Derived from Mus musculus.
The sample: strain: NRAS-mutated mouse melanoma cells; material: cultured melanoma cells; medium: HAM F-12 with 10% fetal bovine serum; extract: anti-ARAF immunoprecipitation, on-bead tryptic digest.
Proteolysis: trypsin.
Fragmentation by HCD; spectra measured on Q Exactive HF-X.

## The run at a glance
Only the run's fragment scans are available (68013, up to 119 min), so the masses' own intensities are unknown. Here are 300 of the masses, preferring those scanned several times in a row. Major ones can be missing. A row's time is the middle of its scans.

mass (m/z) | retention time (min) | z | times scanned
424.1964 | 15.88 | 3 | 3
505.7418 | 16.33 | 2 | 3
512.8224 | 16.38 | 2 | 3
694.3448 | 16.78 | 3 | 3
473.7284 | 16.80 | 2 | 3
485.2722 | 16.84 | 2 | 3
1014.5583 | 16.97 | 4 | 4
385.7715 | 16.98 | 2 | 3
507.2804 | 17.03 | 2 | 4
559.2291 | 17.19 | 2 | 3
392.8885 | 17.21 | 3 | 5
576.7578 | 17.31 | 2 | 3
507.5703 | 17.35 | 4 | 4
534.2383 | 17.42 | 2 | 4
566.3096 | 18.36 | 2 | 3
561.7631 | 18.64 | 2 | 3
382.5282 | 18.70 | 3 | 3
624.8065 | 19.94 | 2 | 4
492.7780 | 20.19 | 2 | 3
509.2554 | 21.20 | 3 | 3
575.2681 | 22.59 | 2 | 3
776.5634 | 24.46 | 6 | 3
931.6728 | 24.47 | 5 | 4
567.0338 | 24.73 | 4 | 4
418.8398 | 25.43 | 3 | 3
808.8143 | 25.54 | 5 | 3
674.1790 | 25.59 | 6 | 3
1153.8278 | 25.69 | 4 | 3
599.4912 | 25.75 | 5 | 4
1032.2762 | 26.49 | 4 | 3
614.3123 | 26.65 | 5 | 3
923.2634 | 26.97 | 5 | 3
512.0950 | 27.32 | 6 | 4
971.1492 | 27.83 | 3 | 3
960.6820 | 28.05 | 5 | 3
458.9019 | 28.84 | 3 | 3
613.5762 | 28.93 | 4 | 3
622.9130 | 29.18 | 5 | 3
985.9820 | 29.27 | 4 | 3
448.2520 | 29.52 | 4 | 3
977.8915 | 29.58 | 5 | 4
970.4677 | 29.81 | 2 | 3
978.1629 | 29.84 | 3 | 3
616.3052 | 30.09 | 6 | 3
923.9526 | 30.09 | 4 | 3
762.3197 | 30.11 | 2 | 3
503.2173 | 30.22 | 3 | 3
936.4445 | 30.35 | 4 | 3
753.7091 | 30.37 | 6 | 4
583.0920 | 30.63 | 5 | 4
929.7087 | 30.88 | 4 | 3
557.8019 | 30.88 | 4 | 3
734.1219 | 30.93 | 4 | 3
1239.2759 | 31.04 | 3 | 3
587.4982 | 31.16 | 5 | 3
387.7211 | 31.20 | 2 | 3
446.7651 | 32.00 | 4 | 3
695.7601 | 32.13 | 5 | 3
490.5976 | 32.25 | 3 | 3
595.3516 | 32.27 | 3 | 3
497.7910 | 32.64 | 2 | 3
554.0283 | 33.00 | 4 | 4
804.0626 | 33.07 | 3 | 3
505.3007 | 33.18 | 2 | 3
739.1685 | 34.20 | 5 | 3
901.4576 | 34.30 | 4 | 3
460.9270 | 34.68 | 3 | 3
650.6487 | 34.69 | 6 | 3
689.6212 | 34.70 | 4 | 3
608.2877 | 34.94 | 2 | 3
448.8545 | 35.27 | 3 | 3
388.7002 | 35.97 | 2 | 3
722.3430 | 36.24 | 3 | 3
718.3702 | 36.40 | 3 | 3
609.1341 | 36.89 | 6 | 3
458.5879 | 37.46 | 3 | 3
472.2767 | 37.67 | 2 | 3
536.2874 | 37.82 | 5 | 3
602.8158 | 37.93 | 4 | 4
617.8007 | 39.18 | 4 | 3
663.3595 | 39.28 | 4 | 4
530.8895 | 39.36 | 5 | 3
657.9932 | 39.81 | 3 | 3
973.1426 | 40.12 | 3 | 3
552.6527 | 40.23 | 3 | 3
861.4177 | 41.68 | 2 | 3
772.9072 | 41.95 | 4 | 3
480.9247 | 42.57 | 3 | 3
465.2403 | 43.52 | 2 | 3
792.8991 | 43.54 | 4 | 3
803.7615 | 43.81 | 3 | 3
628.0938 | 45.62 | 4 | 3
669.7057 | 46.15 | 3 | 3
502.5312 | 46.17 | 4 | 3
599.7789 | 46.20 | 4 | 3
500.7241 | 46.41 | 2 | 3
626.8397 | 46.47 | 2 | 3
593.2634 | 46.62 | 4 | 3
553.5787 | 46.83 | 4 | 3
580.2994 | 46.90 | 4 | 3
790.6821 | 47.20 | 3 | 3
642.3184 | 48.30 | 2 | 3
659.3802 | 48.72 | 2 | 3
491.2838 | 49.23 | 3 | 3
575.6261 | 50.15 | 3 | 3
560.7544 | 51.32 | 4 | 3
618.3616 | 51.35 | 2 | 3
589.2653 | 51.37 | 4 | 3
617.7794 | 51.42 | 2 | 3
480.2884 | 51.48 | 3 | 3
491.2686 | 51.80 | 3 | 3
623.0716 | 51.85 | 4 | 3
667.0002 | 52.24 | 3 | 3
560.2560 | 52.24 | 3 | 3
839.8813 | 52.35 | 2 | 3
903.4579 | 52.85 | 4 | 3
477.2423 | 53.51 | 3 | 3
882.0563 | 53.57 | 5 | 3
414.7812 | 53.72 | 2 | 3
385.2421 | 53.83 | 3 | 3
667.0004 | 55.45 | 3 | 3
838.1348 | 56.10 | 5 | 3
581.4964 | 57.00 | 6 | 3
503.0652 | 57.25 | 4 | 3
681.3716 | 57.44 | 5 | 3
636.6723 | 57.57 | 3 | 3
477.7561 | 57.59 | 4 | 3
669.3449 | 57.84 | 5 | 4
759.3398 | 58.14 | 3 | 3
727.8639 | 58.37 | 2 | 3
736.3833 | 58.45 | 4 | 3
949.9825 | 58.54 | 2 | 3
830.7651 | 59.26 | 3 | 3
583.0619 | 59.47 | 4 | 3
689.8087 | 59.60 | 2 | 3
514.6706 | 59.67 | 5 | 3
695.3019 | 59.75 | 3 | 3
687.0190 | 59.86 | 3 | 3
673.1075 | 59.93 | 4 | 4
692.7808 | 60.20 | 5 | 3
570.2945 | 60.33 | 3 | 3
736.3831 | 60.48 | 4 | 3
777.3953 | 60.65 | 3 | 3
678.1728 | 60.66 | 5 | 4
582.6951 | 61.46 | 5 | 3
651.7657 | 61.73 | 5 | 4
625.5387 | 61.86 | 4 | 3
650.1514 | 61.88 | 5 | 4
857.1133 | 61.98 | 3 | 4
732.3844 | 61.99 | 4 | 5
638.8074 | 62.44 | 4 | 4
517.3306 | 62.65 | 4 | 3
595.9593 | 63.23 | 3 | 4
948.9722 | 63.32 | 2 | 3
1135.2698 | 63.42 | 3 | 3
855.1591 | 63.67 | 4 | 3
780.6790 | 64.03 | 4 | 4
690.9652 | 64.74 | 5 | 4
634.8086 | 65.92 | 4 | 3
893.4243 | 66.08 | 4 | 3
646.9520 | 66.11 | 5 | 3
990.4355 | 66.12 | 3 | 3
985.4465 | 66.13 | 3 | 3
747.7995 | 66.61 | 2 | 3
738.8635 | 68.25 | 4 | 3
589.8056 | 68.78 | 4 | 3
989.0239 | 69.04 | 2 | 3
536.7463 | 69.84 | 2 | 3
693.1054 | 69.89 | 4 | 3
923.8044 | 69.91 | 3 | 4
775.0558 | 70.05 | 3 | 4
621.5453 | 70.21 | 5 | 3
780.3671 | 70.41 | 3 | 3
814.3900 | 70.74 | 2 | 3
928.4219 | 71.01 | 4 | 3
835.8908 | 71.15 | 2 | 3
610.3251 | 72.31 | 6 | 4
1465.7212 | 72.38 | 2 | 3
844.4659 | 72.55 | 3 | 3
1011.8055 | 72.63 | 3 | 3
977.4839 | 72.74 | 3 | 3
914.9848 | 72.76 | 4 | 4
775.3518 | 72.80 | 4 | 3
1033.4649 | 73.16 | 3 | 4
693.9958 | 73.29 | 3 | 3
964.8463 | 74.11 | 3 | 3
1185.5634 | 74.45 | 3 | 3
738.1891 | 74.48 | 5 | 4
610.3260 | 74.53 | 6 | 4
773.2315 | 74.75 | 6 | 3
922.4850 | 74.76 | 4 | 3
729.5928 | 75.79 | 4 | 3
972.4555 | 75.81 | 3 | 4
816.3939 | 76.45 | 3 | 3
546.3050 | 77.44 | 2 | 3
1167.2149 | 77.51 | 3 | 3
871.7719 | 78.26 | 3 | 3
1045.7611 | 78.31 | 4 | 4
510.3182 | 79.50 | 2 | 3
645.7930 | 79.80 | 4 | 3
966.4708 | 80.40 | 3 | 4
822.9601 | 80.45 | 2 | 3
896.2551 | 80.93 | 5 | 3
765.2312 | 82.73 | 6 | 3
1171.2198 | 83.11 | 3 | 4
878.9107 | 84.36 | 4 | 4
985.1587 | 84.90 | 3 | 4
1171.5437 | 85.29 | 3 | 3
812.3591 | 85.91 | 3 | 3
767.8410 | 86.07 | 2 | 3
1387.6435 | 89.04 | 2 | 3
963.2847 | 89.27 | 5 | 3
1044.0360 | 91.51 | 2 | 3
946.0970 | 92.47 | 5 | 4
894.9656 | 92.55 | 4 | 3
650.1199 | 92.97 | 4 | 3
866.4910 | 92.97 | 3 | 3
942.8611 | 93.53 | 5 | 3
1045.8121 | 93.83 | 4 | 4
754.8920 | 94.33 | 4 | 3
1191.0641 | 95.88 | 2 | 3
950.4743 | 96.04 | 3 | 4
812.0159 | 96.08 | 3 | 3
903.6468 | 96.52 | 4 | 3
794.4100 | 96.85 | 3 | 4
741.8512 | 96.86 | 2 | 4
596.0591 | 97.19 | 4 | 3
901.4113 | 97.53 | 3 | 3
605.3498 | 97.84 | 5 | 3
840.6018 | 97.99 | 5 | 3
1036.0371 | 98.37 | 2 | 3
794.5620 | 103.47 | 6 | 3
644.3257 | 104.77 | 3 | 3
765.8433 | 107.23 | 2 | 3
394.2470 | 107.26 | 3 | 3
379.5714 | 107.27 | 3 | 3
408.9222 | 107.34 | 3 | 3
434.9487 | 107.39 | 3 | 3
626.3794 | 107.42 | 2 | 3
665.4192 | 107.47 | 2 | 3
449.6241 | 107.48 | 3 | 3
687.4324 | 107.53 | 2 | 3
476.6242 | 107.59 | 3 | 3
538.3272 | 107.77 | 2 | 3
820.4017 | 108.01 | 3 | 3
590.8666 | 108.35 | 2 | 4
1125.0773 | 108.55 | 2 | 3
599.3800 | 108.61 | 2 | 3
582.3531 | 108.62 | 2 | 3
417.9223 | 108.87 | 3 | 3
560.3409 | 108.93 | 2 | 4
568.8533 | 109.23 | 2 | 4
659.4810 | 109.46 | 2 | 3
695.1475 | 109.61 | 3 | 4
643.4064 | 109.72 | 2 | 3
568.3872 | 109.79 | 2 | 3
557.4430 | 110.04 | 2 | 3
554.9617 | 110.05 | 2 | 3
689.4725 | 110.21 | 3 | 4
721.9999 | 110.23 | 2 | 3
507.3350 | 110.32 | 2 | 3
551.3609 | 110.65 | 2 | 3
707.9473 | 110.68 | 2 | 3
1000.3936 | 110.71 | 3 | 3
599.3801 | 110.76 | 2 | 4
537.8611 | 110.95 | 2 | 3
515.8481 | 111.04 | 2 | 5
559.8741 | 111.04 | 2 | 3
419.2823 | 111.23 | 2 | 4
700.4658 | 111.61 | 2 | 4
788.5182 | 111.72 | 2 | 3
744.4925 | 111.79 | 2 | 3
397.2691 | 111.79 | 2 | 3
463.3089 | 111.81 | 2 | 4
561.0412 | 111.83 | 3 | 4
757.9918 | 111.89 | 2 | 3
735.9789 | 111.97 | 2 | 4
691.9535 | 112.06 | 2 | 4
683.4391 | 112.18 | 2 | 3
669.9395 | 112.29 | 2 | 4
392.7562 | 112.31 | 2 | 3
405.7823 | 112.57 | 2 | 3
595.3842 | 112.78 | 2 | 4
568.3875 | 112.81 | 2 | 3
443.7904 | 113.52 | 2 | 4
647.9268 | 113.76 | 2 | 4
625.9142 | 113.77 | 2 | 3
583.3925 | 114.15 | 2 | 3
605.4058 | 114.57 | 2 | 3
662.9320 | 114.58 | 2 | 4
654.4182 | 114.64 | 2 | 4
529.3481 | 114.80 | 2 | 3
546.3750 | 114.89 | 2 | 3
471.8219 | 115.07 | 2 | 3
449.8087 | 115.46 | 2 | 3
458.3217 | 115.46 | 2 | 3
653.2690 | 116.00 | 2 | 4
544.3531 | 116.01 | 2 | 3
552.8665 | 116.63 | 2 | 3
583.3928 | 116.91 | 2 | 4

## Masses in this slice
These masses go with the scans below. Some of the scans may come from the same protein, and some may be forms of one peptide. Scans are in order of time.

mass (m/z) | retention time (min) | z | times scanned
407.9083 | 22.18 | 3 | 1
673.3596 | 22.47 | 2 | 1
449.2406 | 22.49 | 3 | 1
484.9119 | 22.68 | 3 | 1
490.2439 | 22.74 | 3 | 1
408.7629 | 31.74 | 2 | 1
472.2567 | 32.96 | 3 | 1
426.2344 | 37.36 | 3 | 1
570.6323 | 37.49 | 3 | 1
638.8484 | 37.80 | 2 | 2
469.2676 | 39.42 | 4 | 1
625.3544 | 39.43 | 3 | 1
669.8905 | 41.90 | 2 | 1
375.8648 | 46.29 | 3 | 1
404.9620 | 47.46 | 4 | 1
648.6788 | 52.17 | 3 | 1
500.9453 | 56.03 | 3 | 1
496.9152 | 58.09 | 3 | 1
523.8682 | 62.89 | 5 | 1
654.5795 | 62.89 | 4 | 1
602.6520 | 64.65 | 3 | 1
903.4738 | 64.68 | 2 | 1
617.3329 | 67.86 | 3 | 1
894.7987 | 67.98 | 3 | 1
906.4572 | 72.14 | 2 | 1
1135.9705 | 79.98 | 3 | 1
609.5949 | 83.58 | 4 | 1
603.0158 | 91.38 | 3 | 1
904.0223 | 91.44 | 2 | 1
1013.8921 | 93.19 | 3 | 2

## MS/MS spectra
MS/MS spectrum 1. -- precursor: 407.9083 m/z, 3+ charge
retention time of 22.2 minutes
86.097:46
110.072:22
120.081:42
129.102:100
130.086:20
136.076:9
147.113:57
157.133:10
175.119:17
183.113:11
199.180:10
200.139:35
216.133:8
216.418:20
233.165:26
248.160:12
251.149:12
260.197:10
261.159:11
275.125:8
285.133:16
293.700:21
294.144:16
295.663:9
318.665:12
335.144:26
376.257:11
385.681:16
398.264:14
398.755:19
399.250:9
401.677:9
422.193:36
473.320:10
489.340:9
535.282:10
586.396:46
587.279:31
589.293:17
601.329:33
Match: FHHLTPLKTK
Confidence: almost certain
Close rivals: none
Assigned peaks:
mz,ion
86.097,L/I immonium
110.072,H immonium
120.081,F immonium
129.102,y1-H2O
130.086,y1-NH3
147.113,y1
248.160,y2
251.149,internal-HL
275.125,internal-HH
285.133,b2
293.700,y5++
318.665,b5++
376.257,y3
422.193,b3
489.340,y4
535.282,b4
586.396,y5

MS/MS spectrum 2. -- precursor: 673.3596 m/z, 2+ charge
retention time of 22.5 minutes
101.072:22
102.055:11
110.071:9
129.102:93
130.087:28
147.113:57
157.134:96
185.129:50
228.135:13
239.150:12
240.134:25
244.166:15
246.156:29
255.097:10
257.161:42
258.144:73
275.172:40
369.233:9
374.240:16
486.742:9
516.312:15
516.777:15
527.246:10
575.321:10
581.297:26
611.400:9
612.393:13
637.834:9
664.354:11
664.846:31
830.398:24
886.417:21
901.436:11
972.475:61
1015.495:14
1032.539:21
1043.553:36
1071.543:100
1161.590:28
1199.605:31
Match: AIESSARDAAVQK
Confidence: almost certain
Close rivals: none
Assigned peaks:
mz,ion
101.072,Q immonium
102.055,E immonium
129.102,y1-H2O
130.087,y1-NH3
147.113,y1
157.134,a2
185.129,b2
228.135,internal-VQ
257.161,y2-H2O
258.144,y2-NH3
275.172,y2
374.240,y3
486.742,b10++
516.312,y5
516.777,y10++
581.297,y11++
637.834,y12++
664.354,precursor-H2O++
664.846,precursor-NH3++
830.398,b8
901.436,b9
972.475,b10
1032.539,y10
1043.553,a11
1071.543,b11
1161.590,y11
1199.605,b12

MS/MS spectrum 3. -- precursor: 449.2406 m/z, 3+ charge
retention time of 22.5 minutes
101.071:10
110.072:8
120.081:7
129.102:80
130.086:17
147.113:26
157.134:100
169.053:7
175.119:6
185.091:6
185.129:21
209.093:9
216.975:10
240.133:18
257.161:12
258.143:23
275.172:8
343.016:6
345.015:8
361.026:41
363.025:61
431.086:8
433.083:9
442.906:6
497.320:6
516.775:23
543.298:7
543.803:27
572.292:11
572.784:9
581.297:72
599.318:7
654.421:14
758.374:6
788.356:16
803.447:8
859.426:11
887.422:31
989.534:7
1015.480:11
The same neutral mass as scan 2, in a different charge state and at about the same time. The peaks in common include that scan's b2, y1, y2, y10++ and y11++.
Match: AIESSARDAAVQK
Confidence: highly likely
Close rivals: none
Assigned peaks:
mz,ion
101.071,Q immonium
129.102,y1-H2O
130.086,y1-NH3
147.113,y1
157.134,a2
185.129,b2
257.161,y2-H2O
258.143,y2-NH3
275.172,y2
516.775,y10++
572.292,y11-H2O++
572.784,y11-NH3++
581.297,y11++

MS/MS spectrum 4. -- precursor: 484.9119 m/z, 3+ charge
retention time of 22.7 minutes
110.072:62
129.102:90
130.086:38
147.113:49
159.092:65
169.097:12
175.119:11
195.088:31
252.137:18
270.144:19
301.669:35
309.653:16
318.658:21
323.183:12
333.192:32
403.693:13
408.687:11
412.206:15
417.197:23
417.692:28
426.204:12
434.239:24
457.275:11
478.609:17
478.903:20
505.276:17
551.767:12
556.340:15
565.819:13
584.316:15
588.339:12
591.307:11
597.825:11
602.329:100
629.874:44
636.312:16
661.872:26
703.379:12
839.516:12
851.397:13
Match: HGKPTDNTPATWK
Confidence: almost certain
Close rivals: none
Assigned peaks:
mz,ion
110.072,H immonium
129.102,y1-H2O
130.086,y1-NH3
147.113,y1
159.092,W immonium
169.097,internal-PA
195.088,b2
252.137,b5-H2O++
270.144,internal-TPA
301.669,y5++
309.653,b6-H2O++
318.658,b6++
323.183,b3
333.192,y2
417.197,b8-H2O++
417.692,b8-NH3++
426.204,b8++
434.239,y3
505.276,y4
551.767,b11-H2O++
584.316,y5-H2O
602.329,y5
636.312,b6
703.379,y6
851.397,b8

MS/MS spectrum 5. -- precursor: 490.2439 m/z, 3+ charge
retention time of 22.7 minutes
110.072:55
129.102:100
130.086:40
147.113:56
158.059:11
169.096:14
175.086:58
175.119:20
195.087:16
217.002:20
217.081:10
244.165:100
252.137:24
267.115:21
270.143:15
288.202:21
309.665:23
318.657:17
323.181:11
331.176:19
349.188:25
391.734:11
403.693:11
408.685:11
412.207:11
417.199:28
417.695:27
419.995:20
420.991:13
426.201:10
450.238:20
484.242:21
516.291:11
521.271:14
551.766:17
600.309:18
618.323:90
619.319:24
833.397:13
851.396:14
Compared with scan 4, this peptide measures about 16.00 Da heavier. Shared peaks include that scan's b2, b3, b6++, b8, b8++ and y1. Shifted by that mass, divided by the ion's charge: scan 4's y2 to 349.188, y3 to 450.238, y4 to 521.271, y5 to 618.323, y5++ to 309.665.
Match: HGKPTDNTPATW[Oxidation]K
Confidence: highly likely
Close rivals: none
Assigned peaks:
mz,ion
110.072,H immonium
129.102,y1-H2O
130.086,y1-NH3
147.113,y1
169.096,internal-PA
195.087,b2
217.081,internal-TD
252.137,b5-H2O++
270.143,internal-TPA
309.665,y5++
318.657,b6++
323.181,b3
331.176,y2-H2O
349.188,y2
417.199,b8-H2O++
417.695,b8-NH3++
426.201,b8++
450.238,y3
484.242,precursor-H2O+++
521.271,y4
551.766,b11-H2O++
600.309,y5-H2O
618.323,y5
833.397,b8-H2O
851.396,b8

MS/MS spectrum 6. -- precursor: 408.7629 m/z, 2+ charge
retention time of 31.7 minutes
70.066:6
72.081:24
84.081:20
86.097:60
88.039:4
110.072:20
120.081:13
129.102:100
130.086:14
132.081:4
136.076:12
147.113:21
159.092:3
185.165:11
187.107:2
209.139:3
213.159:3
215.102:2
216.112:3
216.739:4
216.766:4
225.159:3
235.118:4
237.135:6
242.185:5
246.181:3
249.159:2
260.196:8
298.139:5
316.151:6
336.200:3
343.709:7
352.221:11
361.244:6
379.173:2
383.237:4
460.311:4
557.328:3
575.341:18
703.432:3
Match: LKVSELK
Confidence: about even
Close rivals: none
Assigned peaks:
mz,ion
72.081,V immonium
84.081,K-NH3 immonium
86.097,L/I immonium
129.102,y1-H2O
130.086,y1-NH3
147.113,y1
187.107,internal-VS
225.159,b2-NH3
242.185,b2
260.196,y2
298.139,internal-VSE-H2O
316.151,internal-VSE
343.709,y6-NH3++
352.221,y6++
557.328,b5
575.341,y5
703.432,y6

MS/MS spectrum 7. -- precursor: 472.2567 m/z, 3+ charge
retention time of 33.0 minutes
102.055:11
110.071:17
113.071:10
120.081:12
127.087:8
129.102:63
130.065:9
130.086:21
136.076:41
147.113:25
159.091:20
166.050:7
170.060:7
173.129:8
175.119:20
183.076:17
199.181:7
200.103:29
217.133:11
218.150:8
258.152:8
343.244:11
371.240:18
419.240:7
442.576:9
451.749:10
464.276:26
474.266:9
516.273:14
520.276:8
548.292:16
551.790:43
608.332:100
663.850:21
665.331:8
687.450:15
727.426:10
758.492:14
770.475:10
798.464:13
Match: AQLAETVSRHFR
Confidence: highly likely
Close rivals: none
Assigned peaks:
mz,ion
102.055,E immonium
110.071,H immonium
120.081,F immonium
175.119,y1
183.076,b2-NH3
200.103,b2
451.749,y7++
516.273,y8++
551.790,y9++
608.332,y10++
663.850,y11-NH3++

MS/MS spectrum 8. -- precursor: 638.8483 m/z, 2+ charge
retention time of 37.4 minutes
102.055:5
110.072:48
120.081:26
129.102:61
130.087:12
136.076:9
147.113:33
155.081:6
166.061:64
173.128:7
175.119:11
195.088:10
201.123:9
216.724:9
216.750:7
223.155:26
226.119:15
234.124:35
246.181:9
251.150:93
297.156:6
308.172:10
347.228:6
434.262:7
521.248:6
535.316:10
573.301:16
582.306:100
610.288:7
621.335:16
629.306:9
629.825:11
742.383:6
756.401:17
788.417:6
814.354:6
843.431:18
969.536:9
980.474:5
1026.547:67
Match: IHGSSFLTSTVK
Confidence: almost certain
Close rivals: none
Assigned peaks:
mz,ion
110.072,H immonium
120.081,F immonium
129.102,y1-H2O
130.087,y1-NH3
147.113,y1
173.128,internal-TV-CO
195.088,internal-HG
201.123,internal-TV
223.155,a2
246.181,y2
251.150,b2
308.172,b3
347.228,y3
434.262,y4
573.301,y11-H2O++
582.306,y11++
629.306,b6
742.383,b7
843.431,b8
969.536,y9
1026.547,y10

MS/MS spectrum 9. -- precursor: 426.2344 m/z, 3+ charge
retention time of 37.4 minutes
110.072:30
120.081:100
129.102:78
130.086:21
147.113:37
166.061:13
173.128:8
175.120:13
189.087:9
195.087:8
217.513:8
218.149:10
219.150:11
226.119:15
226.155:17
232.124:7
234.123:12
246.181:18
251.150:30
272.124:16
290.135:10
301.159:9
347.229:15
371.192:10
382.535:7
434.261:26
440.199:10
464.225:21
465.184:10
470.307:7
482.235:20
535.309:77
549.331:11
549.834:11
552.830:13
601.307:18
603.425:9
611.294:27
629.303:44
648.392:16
Same neutral mass as scan 8, at another charge and at about the same time. Shared peaks include that scan's b2, b6, y1, y2, y3 and y4.
Match: IHGSSFLTSTVK
Confidence: almost certain
Close rivals: none
Assigned peaks:
mz,ion
110.072,H immonium
120.081,F immonium
129.102,y1-H2O
130.086,y1-NH3
147.113,y1
189.087,internal-TS
195.087,internal-HG
246.181,y2
251.150,b2
272.124,internal-TST-H2O
290.135,internal-TST
347.229,y3
434.261,y4
464.225,b5-H2O
482.235,b5
535.309,y5
601.307,a6
611.294,b6-H2O
629.303,b6
648.392,y6

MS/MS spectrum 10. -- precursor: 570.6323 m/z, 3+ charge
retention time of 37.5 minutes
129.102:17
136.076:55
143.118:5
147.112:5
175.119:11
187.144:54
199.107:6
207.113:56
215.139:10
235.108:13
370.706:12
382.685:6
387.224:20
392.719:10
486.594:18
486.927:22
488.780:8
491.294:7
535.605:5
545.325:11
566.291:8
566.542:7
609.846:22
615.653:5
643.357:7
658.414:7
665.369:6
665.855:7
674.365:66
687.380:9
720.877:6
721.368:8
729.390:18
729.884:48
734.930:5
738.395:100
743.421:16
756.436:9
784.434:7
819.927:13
Match: AYQEELSRELSKTR
Confidence: almost certain
Close rivals: none
Assigned peaks:
mz,ion
136.076,Y immonium
175.119,y1
207.113,a2
235.108,b2
488.780,y8++
491.294,y4
545.325,y9++
609.846,y10++
665.855,y11-NH3++
674.365,y11++
729.390,y12-H2O++
729.884,y12-NH3++
738.395,y12++
819.927,y13++

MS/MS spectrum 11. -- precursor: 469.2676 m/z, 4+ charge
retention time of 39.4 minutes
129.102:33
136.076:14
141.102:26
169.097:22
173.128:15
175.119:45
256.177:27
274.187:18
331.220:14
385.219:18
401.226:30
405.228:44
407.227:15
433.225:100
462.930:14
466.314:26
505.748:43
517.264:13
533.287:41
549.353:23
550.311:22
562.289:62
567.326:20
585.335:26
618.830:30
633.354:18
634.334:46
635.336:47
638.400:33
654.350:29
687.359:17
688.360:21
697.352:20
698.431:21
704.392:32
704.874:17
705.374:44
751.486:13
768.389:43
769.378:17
Match: RVPLTALLNQAHNDRR
Confidence: almost certain
Close rivals: none
Assigned peaks:
mz,ion
175.119,y1
256.177,b2
331.220,y2
466.314,b4
505.748,y8++
549.353,b5-H2O
562.289,y9++
618.830,y10++
638.400,b6
654.350,y11++
697.352,y5
704.874,y12++
751.486,b7
768.389,y6

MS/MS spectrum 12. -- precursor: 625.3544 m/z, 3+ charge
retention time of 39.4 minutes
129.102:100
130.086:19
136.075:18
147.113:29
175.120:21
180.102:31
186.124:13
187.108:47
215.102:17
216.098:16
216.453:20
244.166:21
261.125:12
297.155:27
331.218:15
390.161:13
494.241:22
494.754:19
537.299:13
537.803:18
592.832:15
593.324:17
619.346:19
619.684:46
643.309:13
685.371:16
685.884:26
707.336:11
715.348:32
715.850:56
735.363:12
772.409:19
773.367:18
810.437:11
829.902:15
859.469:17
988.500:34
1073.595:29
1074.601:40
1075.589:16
Match: RVPLTALLNQAHNDRR
Confidence: about even
Close rivals: none
Assigned peaks:
mz,ion
175.120,y1
331.218,y2
619.346,precursor-H2O+++
619.684,precursor-NH3+++
772.409,b14++
859.469,y15++

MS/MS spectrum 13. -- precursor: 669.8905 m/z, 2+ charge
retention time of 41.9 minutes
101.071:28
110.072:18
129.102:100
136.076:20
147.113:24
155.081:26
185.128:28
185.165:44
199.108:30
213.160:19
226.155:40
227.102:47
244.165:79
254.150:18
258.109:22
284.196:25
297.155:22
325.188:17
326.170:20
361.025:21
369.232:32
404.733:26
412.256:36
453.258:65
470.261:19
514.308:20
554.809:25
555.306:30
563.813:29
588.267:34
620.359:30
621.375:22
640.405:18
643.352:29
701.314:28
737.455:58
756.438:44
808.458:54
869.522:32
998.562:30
Match: VLQEILEKNPR
Confidence: almost certain
Close rivals: none
Assigned peaks:
mz,ion
101.071,Q immonium
185.165,a2
213.160,b2
470.261,b4
514.308,y4
554.809,y9-H2O++
555.306,y9-NH3++
563.813,y9++
620.359,y10++
643.352,y5
756.438,y6
869.522,y7
998.562,y8

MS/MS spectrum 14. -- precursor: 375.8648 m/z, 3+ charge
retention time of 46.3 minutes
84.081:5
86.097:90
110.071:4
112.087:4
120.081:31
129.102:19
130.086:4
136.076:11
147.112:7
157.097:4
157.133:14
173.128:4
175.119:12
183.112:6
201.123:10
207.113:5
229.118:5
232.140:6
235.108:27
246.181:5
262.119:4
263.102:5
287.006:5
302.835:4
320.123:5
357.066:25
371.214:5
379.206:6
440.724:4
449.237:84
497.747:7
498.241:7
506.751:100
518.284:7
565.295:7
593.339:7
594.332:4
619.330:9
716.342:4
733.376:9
Match: IDFNTFRGR
Confidence: almost certain
Close rivals: none
Assigned peaks:
mz,ion
86.097,L/I immonium
112.087,R-NH3 immonium
120.081,F immonium
175.119,y1
201.123,a2
229.118,b2
232.140,y2
235.108,internal-DF-CO
262.119,internal-FN
263.102,internal-DF
371.214,y3-NH3
440.724,y7-NH3++
449.237,y7++
497.747,y8-H2O++
498.241,y8-NH3++
506.751,y8++
518.284,y4-NH3
619.330,y5-NH3
733.376,y6-NH3

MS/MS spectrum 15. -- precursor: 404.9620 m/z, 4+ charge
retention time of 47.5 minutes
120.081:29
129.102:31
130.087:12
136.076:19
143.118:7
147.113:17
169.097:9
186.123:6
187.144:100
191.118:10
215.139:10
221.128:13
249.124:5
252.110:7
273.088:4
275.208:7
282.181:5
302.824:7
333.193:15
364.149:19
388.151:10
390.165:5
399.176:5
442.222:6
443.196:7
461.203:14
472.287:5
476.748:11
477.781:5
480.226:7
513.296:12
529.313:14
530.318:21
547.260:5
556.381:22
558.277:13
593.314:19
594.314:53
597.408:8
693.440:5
Match: TFDPMAFNHPAIKK
Confidence: almost certain
Close rivals: none
Assigned peaks:
mz,ion
120.081,F immonium
129.102,y1-H2O
130.087,y1-NH3
147.113,y1
221.128,a2
249.124,b2
275.208,y2
282.181,internal-PAI
364.149,b3
399.176,internal-FNH
443.196,b4-H2O
461.203,b4
477.781,y8++
513.296,y9++
556.381,y5
693.440,y6

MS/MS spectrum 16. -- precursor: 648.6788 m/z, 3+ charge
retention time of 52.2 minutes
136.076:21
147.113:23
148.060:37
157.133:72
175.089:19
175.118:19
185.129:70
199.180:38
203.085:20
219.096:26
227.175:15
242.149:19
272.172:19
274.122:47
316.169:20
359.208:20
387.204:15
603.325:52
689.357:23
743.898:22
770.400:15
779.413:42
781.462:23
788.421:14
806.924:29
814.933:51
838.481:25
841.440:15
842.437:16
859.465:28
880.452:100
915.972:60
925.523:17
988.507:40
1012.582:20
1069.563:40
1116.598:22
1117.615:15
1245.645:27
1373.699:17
Match: LAMAALQEKEAVRNSLAE
Confidence: almost certain
Close rivals: none
Assigned peaks:
mz,ion
148.060,y1
157.133,a2
175.089,internal-AM-CO
185.129,b2
203.085,internal-AM
219.096,y2
242.149,internal-LQ
274.122,internal-AMA
316.169,b3
359.208,a4
387.204,b4
689.357,y6
743.898,y13++
770.400,y14-H2O++
779.413,y14++
788.421,y7
806.924,b15++
814.933,y15++
842.437,y8-NH3
859.465,y8
880.452,y16++
915.972,y17++
988.507,y9
1116.598,y10
1245.645,y11
1373.699,y12

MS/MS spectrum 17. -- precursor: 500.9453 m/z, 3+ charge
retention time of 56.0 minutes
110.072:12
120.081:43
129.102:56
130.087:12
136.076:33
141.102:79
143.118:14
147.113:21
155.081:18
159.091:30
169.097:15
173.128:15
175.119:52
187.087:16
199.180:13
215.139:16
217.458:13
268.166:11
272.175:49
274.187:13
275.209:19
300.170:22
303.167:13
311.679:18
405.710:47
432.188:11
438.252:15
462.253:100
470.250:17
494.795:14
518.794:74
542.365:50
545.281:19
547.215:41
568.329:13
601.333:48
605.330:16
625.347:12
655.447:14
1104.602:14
Match: IWPGYNDLPAVKK
Confidence: almost certain
Close rivals: none
Assigned peaks:
mz,ion
129.102,y1-H2O
130.087,y1-NH3
136.076,Y immonium
147.113,y1
159.091,W immonium
268.166,internal-PAV
272.175,a2
275.209,y2
300.170,b2
432.188,internal-PGYN
542.365,y5
547.215,internal-PGYND
601.333,y11++
655.447,y6
1104.602,y10

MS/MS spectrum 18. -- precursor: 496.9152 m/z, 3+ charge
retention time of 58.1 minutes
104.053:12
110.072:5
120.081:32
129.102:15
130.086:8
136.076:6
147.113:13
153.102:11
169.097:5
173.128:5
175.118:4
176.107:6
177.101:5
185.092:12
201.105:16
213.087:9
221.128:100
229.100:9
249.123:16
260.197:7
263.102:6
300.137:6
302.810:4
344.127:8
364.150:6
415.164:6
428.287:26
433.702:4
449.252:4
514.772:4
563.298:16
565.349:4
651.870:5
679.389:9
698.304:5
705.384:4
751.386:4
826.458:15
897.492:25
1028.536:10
Relative to scan 15, the neutral mass is about 128.10 Da lighter. Shared peaks include scan 15's b2, b3 and y1. Shifted by that mass, divided by the ion's charge: that scan's y5 to 428.287 (y4 here), y6 to 565.349 (y5 here), y9++ to 449.252 (y8++ here).
Match: TFDPMAFNHPAIK
Confidence: almost certain
Close rivals: none
Assigned peaks:
mz,ion
104.053,M immonium
110.072,H immonium
120.081,F immonium
129.102,y1-H2O
130.086,y1-NH3
147.113,y1
169.097,internal-PA
185.092,internal-DP-CO
201.105,internal-PM-CO
213.087,internal-DP
221.128,a2
229.100,internal-PM
249.123,b2
260.197,y2
263.102,internal-FD
300.137,internal-PMA
344.127,internal-DPM
364.150,b3
415.164,internal-DPMA
428.287,y4
449.252,y8++
514.772,y9++
563.298,y10++
565.349,y5
679.389,y6
698.304,internal-PMAFNH
826.458,y7
897.492,y8
1028.536,y9

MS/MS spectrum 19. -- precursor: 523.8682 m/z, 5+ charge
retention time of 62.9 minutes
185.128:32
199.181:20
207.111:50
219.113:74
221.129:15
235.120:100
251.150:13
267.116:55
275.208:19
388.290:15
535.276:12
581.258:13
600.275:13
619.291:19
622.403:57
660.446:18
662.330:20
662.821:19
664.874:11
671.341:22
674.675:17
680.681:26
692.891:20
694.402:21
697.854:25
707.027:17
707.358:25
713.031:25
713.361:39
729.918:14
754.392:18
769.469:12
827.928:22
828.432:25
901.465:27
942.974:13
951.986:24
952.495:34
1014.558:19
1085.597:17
Match: LAYMPHTFFIGDHANMFPHLKK
Confidence: almost certain
Close rivals: none
Assigned peaks:
mz,ion
185.128,b2
275.208,y2
388.290,y3
622.403,y5
680.681,y17+++
697.854,y12++
713.031,y18+++
713.361,y18+++ iso1
754.392,y13++
769.469,y6
827.928,y14++
828.432,y14++ iso1
901.465,y15++
942.974,y16-H2O++
951.986,y16++
952.495,y16++ iso1
1014.558,y8
1085.597,y9

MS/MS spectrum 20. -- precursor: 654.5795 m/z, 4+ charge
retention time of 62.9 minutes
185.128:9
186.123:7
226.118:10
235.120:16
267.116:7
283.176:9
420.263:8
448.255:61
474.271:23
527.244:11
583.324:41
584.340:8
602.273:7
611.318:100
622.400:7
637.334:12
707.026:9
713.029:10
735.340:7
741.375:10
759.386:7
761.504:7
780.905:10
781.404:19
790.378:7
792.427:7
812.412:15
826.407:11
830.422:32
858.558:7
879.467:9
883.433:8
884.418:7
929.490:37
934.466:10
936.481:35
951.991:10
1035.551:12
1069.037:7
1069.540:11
Same neutral mass as scan 19, at another charge and at about the same time. The peaks in common include that scan's b2, y5, y16++ and y18+++.
Match: LAYMPHTFFIGDHANMFPHLKK
Confidence: about even
Close rivals: none
Assigned peaks:
mz,ion
185.128,b2
611.318,b10++
622.400,y5
713.029,y18+++
951.991,y16++
1069.037,y18++
1069.540,y18++ iso1

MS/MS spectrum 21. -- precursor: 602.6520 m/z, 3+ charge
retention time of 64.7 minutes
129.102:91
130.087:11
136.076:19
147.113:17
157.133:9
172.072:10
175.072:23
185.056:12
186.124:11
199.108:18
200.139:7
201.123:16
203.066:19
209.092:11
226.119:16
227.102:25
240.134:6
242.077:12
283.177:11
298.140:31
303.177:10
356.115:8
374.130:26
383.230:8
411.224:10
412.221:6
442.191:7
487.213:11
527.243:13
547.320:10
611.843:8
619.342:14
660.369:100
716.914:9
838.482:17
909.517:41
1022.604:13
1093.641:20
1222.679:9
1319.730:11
Match: DSGNIPEAIASYRTALK
Confidence: almost certain
Close rivals: none
Assigned peaks:
mz,ion
129.102,y1-H2O
130.087,y1-NH3
136.076,Y immonium
147.113,y1
172.072,internal-GN
175.072,a2
185.056,b2-H2O
199.108,internal-PE-CO
203.066,b2
209.092,internal-PE-H2O
227.102,internal-PE
242.077,b3-H2O
298.140,internal-PEA
374.130,b4
411.224,internal-IPEA
487.213,b5
547.320,y10++
611.843,y11++
660.369,y12++
716.914,y13++
838.482,y7
909.517,y8
1022.604,y9
1093.641,y10
1222.679,y11
1319.730,y12

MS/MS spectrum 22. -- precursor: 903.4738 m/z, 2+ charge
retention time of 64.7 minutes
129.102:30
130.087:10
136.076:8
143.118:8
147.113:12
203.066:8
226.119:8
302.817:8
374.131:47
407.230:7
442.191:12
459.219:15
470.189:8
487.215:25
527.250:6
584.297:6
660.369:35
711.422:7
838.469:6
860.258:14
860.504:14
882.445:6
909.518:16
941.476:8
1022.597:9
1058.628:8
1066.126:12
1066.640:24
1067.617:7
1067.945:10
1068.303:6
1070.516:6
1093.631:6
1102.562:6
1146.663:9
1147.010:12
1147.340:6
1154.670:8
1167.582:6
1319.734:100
Same neutral mass as scan 21, at another charge and at about the same time. The peaks in common include scan 21's b5, y1, y7, y8, y9, y10, y12 and y12++.
Match: DSGNIPEAIASYRTALK
Confidence: almost certain
Close rivals: none
Assigned peaks:
mz,ion
129.102,y1-H2O
130.087,y1-NH3
136.076,Y immonium
147.113,y1
203.066,b2
374.131,b4
459.219,a5
470.189,b5-NH3
487.215,b5
660.369,y12++
838.469,y7
909.518,y8
1022.597,y9
1093.631,y10
1319.734,y12

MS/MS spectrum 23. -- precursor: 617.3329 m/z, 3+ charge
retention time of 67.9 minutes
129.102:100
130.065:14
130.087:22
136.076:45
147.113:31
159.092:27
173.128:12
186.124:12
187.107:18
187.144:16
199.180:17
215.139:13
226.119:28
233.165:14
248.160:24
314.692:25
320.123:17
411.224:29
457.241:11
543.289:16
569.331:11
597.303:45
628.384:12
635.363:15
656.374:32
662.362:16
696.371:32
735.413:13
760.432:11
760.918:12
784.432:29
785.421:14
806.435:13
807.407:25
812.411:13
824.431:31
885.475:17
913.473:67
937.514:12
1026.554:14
Match: GSLREIQELQVWYTK
Confidence: almost certain
Close rivals: none
Assigned peaks:
mz,ion
129.102,y1-H2O
130.087,y1-NH3
136.076,Y immonium
147.113,y1
159.092,W immonium
248.160,y2
411.224,y3
457.241,b8++
543.289,b5
597.303,y4
656.374,b6
696.371,y5
784.432,b7
807.407,y6-NH3
824.431,y6
885.475,a8
913.473,b8
937.514,y7
1026.554,b9

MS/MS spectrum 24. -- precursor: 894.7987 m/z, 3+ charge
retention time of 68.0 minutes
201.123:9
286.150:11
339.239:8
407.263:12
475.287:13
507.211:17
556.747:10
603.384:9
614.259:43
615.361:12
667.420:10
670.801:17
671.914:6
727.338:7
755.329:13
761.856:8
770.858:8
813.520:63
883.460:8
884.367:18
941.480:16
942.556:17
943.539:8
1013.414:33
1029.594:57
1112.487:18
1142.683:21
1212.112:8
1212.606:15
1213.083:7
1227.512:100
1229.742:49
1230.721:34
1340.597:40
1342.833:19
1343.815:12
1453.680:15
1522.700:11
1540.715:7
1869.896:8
Match: REPENEEEVDILSLSEPLKTNIK
Confidence: almost certain
Close rivals: none
Assigned peaks:
mz,ion
201.123,internal-LS
286.150,b2
339.239,internal-PLK
407.263,y7++
475.287,y4
507.211,b8++
556.747,b9++
603.384,y5
614.259,b10++
615.361,y11++
670.801,b11++
727.338,b12++
755.329,b6
761.856,b13-H2O++
770.858,b13++
813.520,y7
884.367,b7
942.556,y8
1013.414,b8
1029.594,y9
1112.487,b9
1142.683,y10
1212.112,b21++
1212.606,b21++ iso1
1227.512,b10
1340.597,b11
1453.680,b12
1522.700,b13-H2O
1540.715,b13

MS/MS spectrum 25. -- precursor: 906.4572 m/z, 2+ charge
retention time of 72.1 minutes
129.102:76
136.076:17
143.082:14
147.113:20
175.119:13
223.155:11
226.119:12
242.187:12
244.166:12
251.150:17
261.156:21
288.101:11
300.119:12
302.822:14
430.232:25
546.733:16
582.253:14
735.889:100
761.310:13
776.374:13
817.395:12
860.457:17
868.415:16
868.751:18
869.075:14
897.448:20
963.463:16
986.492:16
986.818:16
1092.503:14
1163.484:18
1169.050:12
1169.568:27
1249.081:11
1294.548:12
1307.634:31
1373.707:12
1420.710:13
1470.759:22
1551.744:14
Match: RFGALLSDQGFDLMNK
Confidence: highly likely
Close rivals: none
Assigned peaks:
mz,ion
129.102,y1-H2O
147.113,y1
261.156,y2
776.374,b14++
860.457,b8
897.448,precursor-H2O++
1307.634,b12
1420.710,b13
1551.744,b14

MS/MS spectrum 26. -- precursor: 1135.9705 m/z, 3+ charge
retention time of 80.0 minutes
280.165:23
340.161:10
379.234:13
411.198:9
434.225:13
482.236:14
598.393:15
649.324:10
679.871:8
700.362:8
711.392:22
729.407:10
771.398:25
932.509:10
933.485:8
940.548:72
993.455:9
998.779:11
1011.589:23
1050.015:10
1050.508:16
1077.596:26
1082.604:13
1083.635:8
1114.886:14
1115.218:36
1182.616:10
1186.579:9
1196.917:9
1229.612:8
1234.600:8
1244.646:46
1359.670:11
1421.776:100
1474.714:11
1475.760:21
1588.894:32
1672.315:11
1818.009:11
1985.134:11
Match: VVQSFSTSKLPTTVLPISVPNQAAPSSAPVAIAK
Confidence: about even
Close rivals: none
Assigned peaks:
mz,ion
340.161,internal-PNQ
411.198,internal-PNQA
482.236,internal-PNQAA
598.393,y6
679.871,b13-H2O++
711.392,y15++
729.407,b14-H2O++
940.548,y10
1011.589,y11
1077.596,b10
1421.776,y15
1588.894,b15
1818.009,y19
1985.134,b19

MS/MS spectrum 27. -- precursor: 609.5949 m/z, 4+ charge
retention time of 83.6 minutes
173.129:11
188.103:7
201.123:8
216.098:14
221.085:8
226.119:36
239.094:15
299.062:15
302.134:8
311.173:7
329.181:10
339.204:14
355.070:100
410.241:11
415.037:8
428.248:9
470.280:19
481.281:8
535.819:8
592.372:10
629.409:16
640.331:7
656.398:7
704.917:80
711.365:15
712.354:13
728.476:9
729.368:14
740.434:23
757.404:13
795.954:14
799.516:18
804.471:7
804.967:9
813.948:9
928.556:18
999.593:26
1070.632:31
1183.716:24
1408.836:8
Match: NTLVTEAVQAPQLAAEAVNVIKR
Confidence: almost certain
Close rivals: none
Assigned peaks:
mz,ion
173.129,internal-VT-CO
188.103,a2
201.123,internal-VT
216.098,b2
226.119,internal-PQ
302.134,internal-TEA
311.173,b3-H2O
329.181,b3
339.204,internal-PQL
410.241,b4-H2O
428.248,b4
470.280,y13+++
535.819,y10++
629.409,y5
640.331,b6-H2O
656.398,y12++
704.917,y13++
711.365,b7-H2O
712.354,b7-NH3
728.476,y6
729.368,b7
740.434,y14++
795.954,y15-NH3++
799.516,y7
804.471,y15++
804.967,y15++ iso1
928.556,y8
999.593,y9
1070.632,y10
1183.716,y11
1408.836,y13

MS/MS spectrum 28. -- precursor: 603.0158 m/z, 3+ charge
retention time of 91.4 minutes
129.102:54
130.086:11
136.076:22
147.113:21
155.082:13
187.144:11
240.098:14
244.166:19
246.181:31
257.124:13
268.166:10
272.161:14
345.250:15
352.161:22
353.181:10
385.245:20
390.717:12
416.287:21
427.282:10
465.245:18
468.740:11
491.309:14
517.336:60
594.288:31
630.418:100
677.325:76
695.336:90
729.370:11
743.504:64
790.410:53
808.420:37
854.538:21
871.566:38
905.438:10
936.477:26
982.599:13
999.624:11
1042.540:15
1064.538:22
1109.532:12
Match: VDHLETIQQLLTAVVK
Confidence: almost certain
Close rivals: none
Assigned peaks:
mz,ion
129.102,y1-H2O
130.086,y1-NH3
147.113,y1
246.181,y2
257.124,internal-QQ
272.161,internal-TAV
345.250,y3
352.161,b3
385.245,internal-LTAV
416.287,y4
427.282,y8-H2O++
465.245,b4
468.740,b8++
491.309,y9-H2O++
517.336,y5
594.288,b5
630.418,y6
677.325,b6-H2O
695.336,b6
743.504,y7
790.410,b7-H2O
808.420,b7
854.538,y8-NH3
871.566,y8
936.477,b8
982.599,y9-NH3
999.624,y9
1064.538,b9

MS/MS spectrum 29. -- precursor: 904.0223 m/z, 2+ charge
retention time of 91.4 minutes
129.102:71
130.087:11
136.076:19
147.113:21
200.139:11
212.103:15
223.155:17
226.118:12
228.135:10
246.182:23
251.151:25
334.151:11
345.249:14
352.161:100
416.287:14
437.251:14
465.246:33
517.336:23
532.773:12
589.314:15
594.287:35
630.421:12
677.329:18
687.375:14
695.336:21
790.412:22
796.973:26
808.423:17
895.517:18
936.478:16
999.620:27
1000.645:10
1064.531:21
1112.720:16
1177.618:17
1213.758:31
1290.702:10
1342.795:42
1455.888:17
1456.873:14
The same neutral mass as scan 28, in a different charge state and at about the same time. Recurring here: that scan's b9, y1, y2, y3, y4, y5, y6 and y9.
Match: VDHLETIQQLLTAVVK
Confidence: almost certain
Close rivals: none
Assigned peaks:
mz,ion
129.102,y1-H2O
130.087,y1-NH3
147.113,y1
223.155,internal-HL-CO
246.182,y2
251.151,internal-HL
334.151,b3-H2O
345.249,y3
352.161,b3
416.287,y4
437.251,a4
465.246,b4
517.336,y5
532.773,b9++
589.314,b10++
594.287,b5
630.421,y6
677.329,b6-H2O
687.375,b12-H2O++
695.336,b6
790.412,b7-H2O
796.973,y14++
808.423,b7
895.517,precursor-NH3++
936.478,b8
999.620,y9
1064.531,b9
1177.618,b10
1213.758,y11
1290.702,b11
1342.795,y12
1455.888,y13

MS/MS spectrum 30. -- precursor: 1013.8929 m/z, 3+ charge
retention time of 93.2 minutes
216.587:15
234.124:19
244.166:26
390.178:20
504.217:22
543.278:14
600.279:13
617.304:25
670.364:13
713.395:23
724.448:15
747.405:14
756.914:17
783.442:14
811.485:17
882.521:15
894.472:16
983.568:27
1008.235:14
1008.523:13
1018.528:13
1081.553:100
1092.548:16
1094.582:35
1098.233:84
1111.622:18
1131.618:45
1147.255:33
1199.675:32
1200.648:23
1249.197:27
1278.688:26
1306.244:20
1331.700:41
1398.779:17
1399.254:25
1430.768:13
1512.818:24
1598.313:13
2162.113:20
Match: ATEQLVSDILRQALAVGYQTASPNRIPK
Confidence: highly likely
Close rivals: none
Assigned peaks:
mz,ion
244.166,y2
543.278,b5
713.395,b13++
724.448,y6
811.485,y7
882.521,y8
983.568,y9
1008.235,precursor-NH3+++
1094.582,y10-NH3
1111.622,y10
1199.675,y22++
1249.197,y23++
1331.700,y12
1398.779,b26++
1430.768,y13
Probably mixed in: NFQNIFPPSATLHLSNIPPSVSEDDLKSLFSSNGGVVK, 4+, precursor 1014.77. Ions: b3 390.178, b4 504.217, b5 617.304, y8 747.405, y9 894.472, y21 2162.113

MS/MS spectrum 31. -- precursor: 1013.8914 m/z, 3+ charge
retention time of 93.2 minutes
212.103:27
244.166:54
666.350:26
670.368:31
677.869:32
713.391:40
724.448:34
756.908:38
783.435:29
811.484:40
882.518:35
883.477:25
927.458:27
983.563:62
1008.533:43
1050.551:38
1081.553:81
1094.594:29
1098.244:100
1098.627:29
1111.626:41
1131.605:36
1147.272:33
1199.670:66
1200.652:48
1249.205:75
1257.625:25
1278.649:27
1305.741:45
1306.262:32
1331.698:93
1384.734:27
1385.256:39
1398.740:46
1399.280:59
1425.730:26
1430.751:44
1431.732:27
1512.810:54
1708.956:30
The same precursor as scan 30 and at about the same time. The peaks in common include that scan's y7, y8, y9, y10, y12, y13, y22++ and y23++.
Match: ATEQLVSDILRQALAVGYQTASPNRIPK
Confidence: almost certain
Close rivals: none
Assigned peaks:
mz,ion
212.103,internal-PN
244.166,y2
666.350,y12++
677.869,b12++
713.391,b13++
724.448,y6
811.484,y7
882.518,y8
883.477,b17++
983.563,y9
1094.594,y10-NH3
1098.627,y20++
1111.626,y10
1199.670,y22++
1249.205,y23++
1305.741,y24++
1331.698,y12
1398.740,b26++
1430.751,y13
1708.956,b16

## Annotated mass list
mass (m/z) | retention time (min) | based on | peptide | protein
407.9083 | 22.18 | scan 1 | FHHLTPLKTK | Yeats2
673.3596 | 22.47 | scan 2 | AIESSARDAAVQK | Yeats2
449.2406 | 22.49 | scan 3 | AIESSARDAAVQK | Yeats2
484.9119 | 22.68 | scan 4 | HGKPTDNTPATWK | Dkc1
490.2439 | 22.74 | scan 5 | HGKPTDNTPATW[Oxidation]K | Dkc1
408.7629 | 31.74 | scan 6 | LKVSELK (uncertain) | -
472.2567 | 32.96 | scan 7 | AQLAETVSRHFR | Sap30l
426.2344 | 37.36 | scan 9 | IHGSSFLTSTVK | Yeats2
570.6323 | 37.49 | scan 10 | AYQEELSRELSKTR | Triobp
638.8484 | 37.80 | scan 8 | IHGSSFLTSTVK | Yeats2
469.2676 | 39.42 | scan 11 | RVPLTALLNQAHNDRR | Triobp
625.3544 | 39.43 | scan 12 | RVPLTALLNQAHNDRR (uncertain) | Triobp, if the peptide is right
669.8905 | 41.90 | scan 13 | VLQEILEKNPR | Yeats2
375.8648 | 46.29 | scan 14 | IDFNTFRGR | Gpx2
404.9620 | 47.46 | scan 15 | TFDPMAFNHPAIKK | Yeats2
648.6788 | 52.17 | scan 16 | LAMAALQEKEAVRNSLAE | Triobp
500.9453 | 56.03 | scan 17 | IWPGYNDLPAVKK | Cdk11b
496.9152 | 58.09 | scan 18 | TFDPMAFNHPAIK | Yeats2
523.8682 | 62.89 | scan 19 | LAYMPHTFFIGDHANMFPHLKK | Ogt
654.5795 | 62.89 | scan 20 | LAYMPHTFFIGDHANMFPHLKK (uncertain) | Ogt, if the peptide is right
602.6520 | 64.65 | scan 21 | DSGNIPEAIASYRTALK | Ogt
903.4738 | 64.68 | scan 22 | DSGNIPEAIASYRTALK | Ogt
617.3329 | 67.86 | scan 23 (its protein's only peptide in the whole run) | GSLREIQELQVWYTK | Galc (rests on one peptide)
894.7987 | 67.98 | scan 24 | REPENEEEVDILSLSEPLKTNIK | Yeats2
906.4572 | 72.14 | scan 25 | RFGALLSDQGFDLMNK | Cdk11b
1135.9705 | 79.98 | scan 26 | VVQSFSTSKLPTTVLPISVPNQAAPSSAPVAIAK (uncertain) | Yeats2, if the peptide is right
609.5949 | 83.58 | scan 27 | NTLVTEAVQAPQLAAEAVNVIKR | Dkc1
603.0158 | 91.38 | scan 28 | VDHLETIQQLLTAVVK | Yeats2
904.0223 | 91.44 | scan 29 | VDHLETIQQLLTAVVK | Yeats2
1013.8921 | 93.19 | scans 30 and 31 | ATEQLVSDILRQALAVGYQTASPNRIPK | Yeats2

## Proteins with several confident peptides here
- Scans 1, 2, 3, 8, 9, 13, 15, 18, 24, 28, 29, 30 and 31: 9 peptides of YEATS domain-containing protein 2 (Yeats2, Q3TUF7). These scans cover residues 29-41, 101-114, 539-550, 1129-1144, 1189-1209, 1271-1293 and 1348-1375 of its 1407 residues. Scan 26 may belong here too.
- Scans 4, 5 and 27: 2 peptides of H/ACA ribonucleoprotein complex subunit DKC1 (Dkc1, Q9ESX5). These scans cover residues 401-413 and 425-447 of its 509 residues.
- Scans 10, 11 and 16: 3 peptides of TRIO and F-actin-binding protein (Triobp, Q99KW3). These scans cover residues 1693-1708, 1815-1828 and 1997-2014 of its 2014 residues. Scan 12 may belong here too.
- Scans 17 and 25: 2 peptides of Cyclin-dependent kinase 11B (Cdk11b, P24788). These scans cover residues 650-662 and 676-691 of its 784 residues.
- Scans 19, 21 and 22: 2 peptides of UDP-N-acetylglucosamine--peptide N-acetylglucosaminyltransferase 110 kDa subunit (Ogt, Q8CGY8). These scans cover residues 441-457 and 696-717 of its 1046 residues. Scan 20 may belong here too.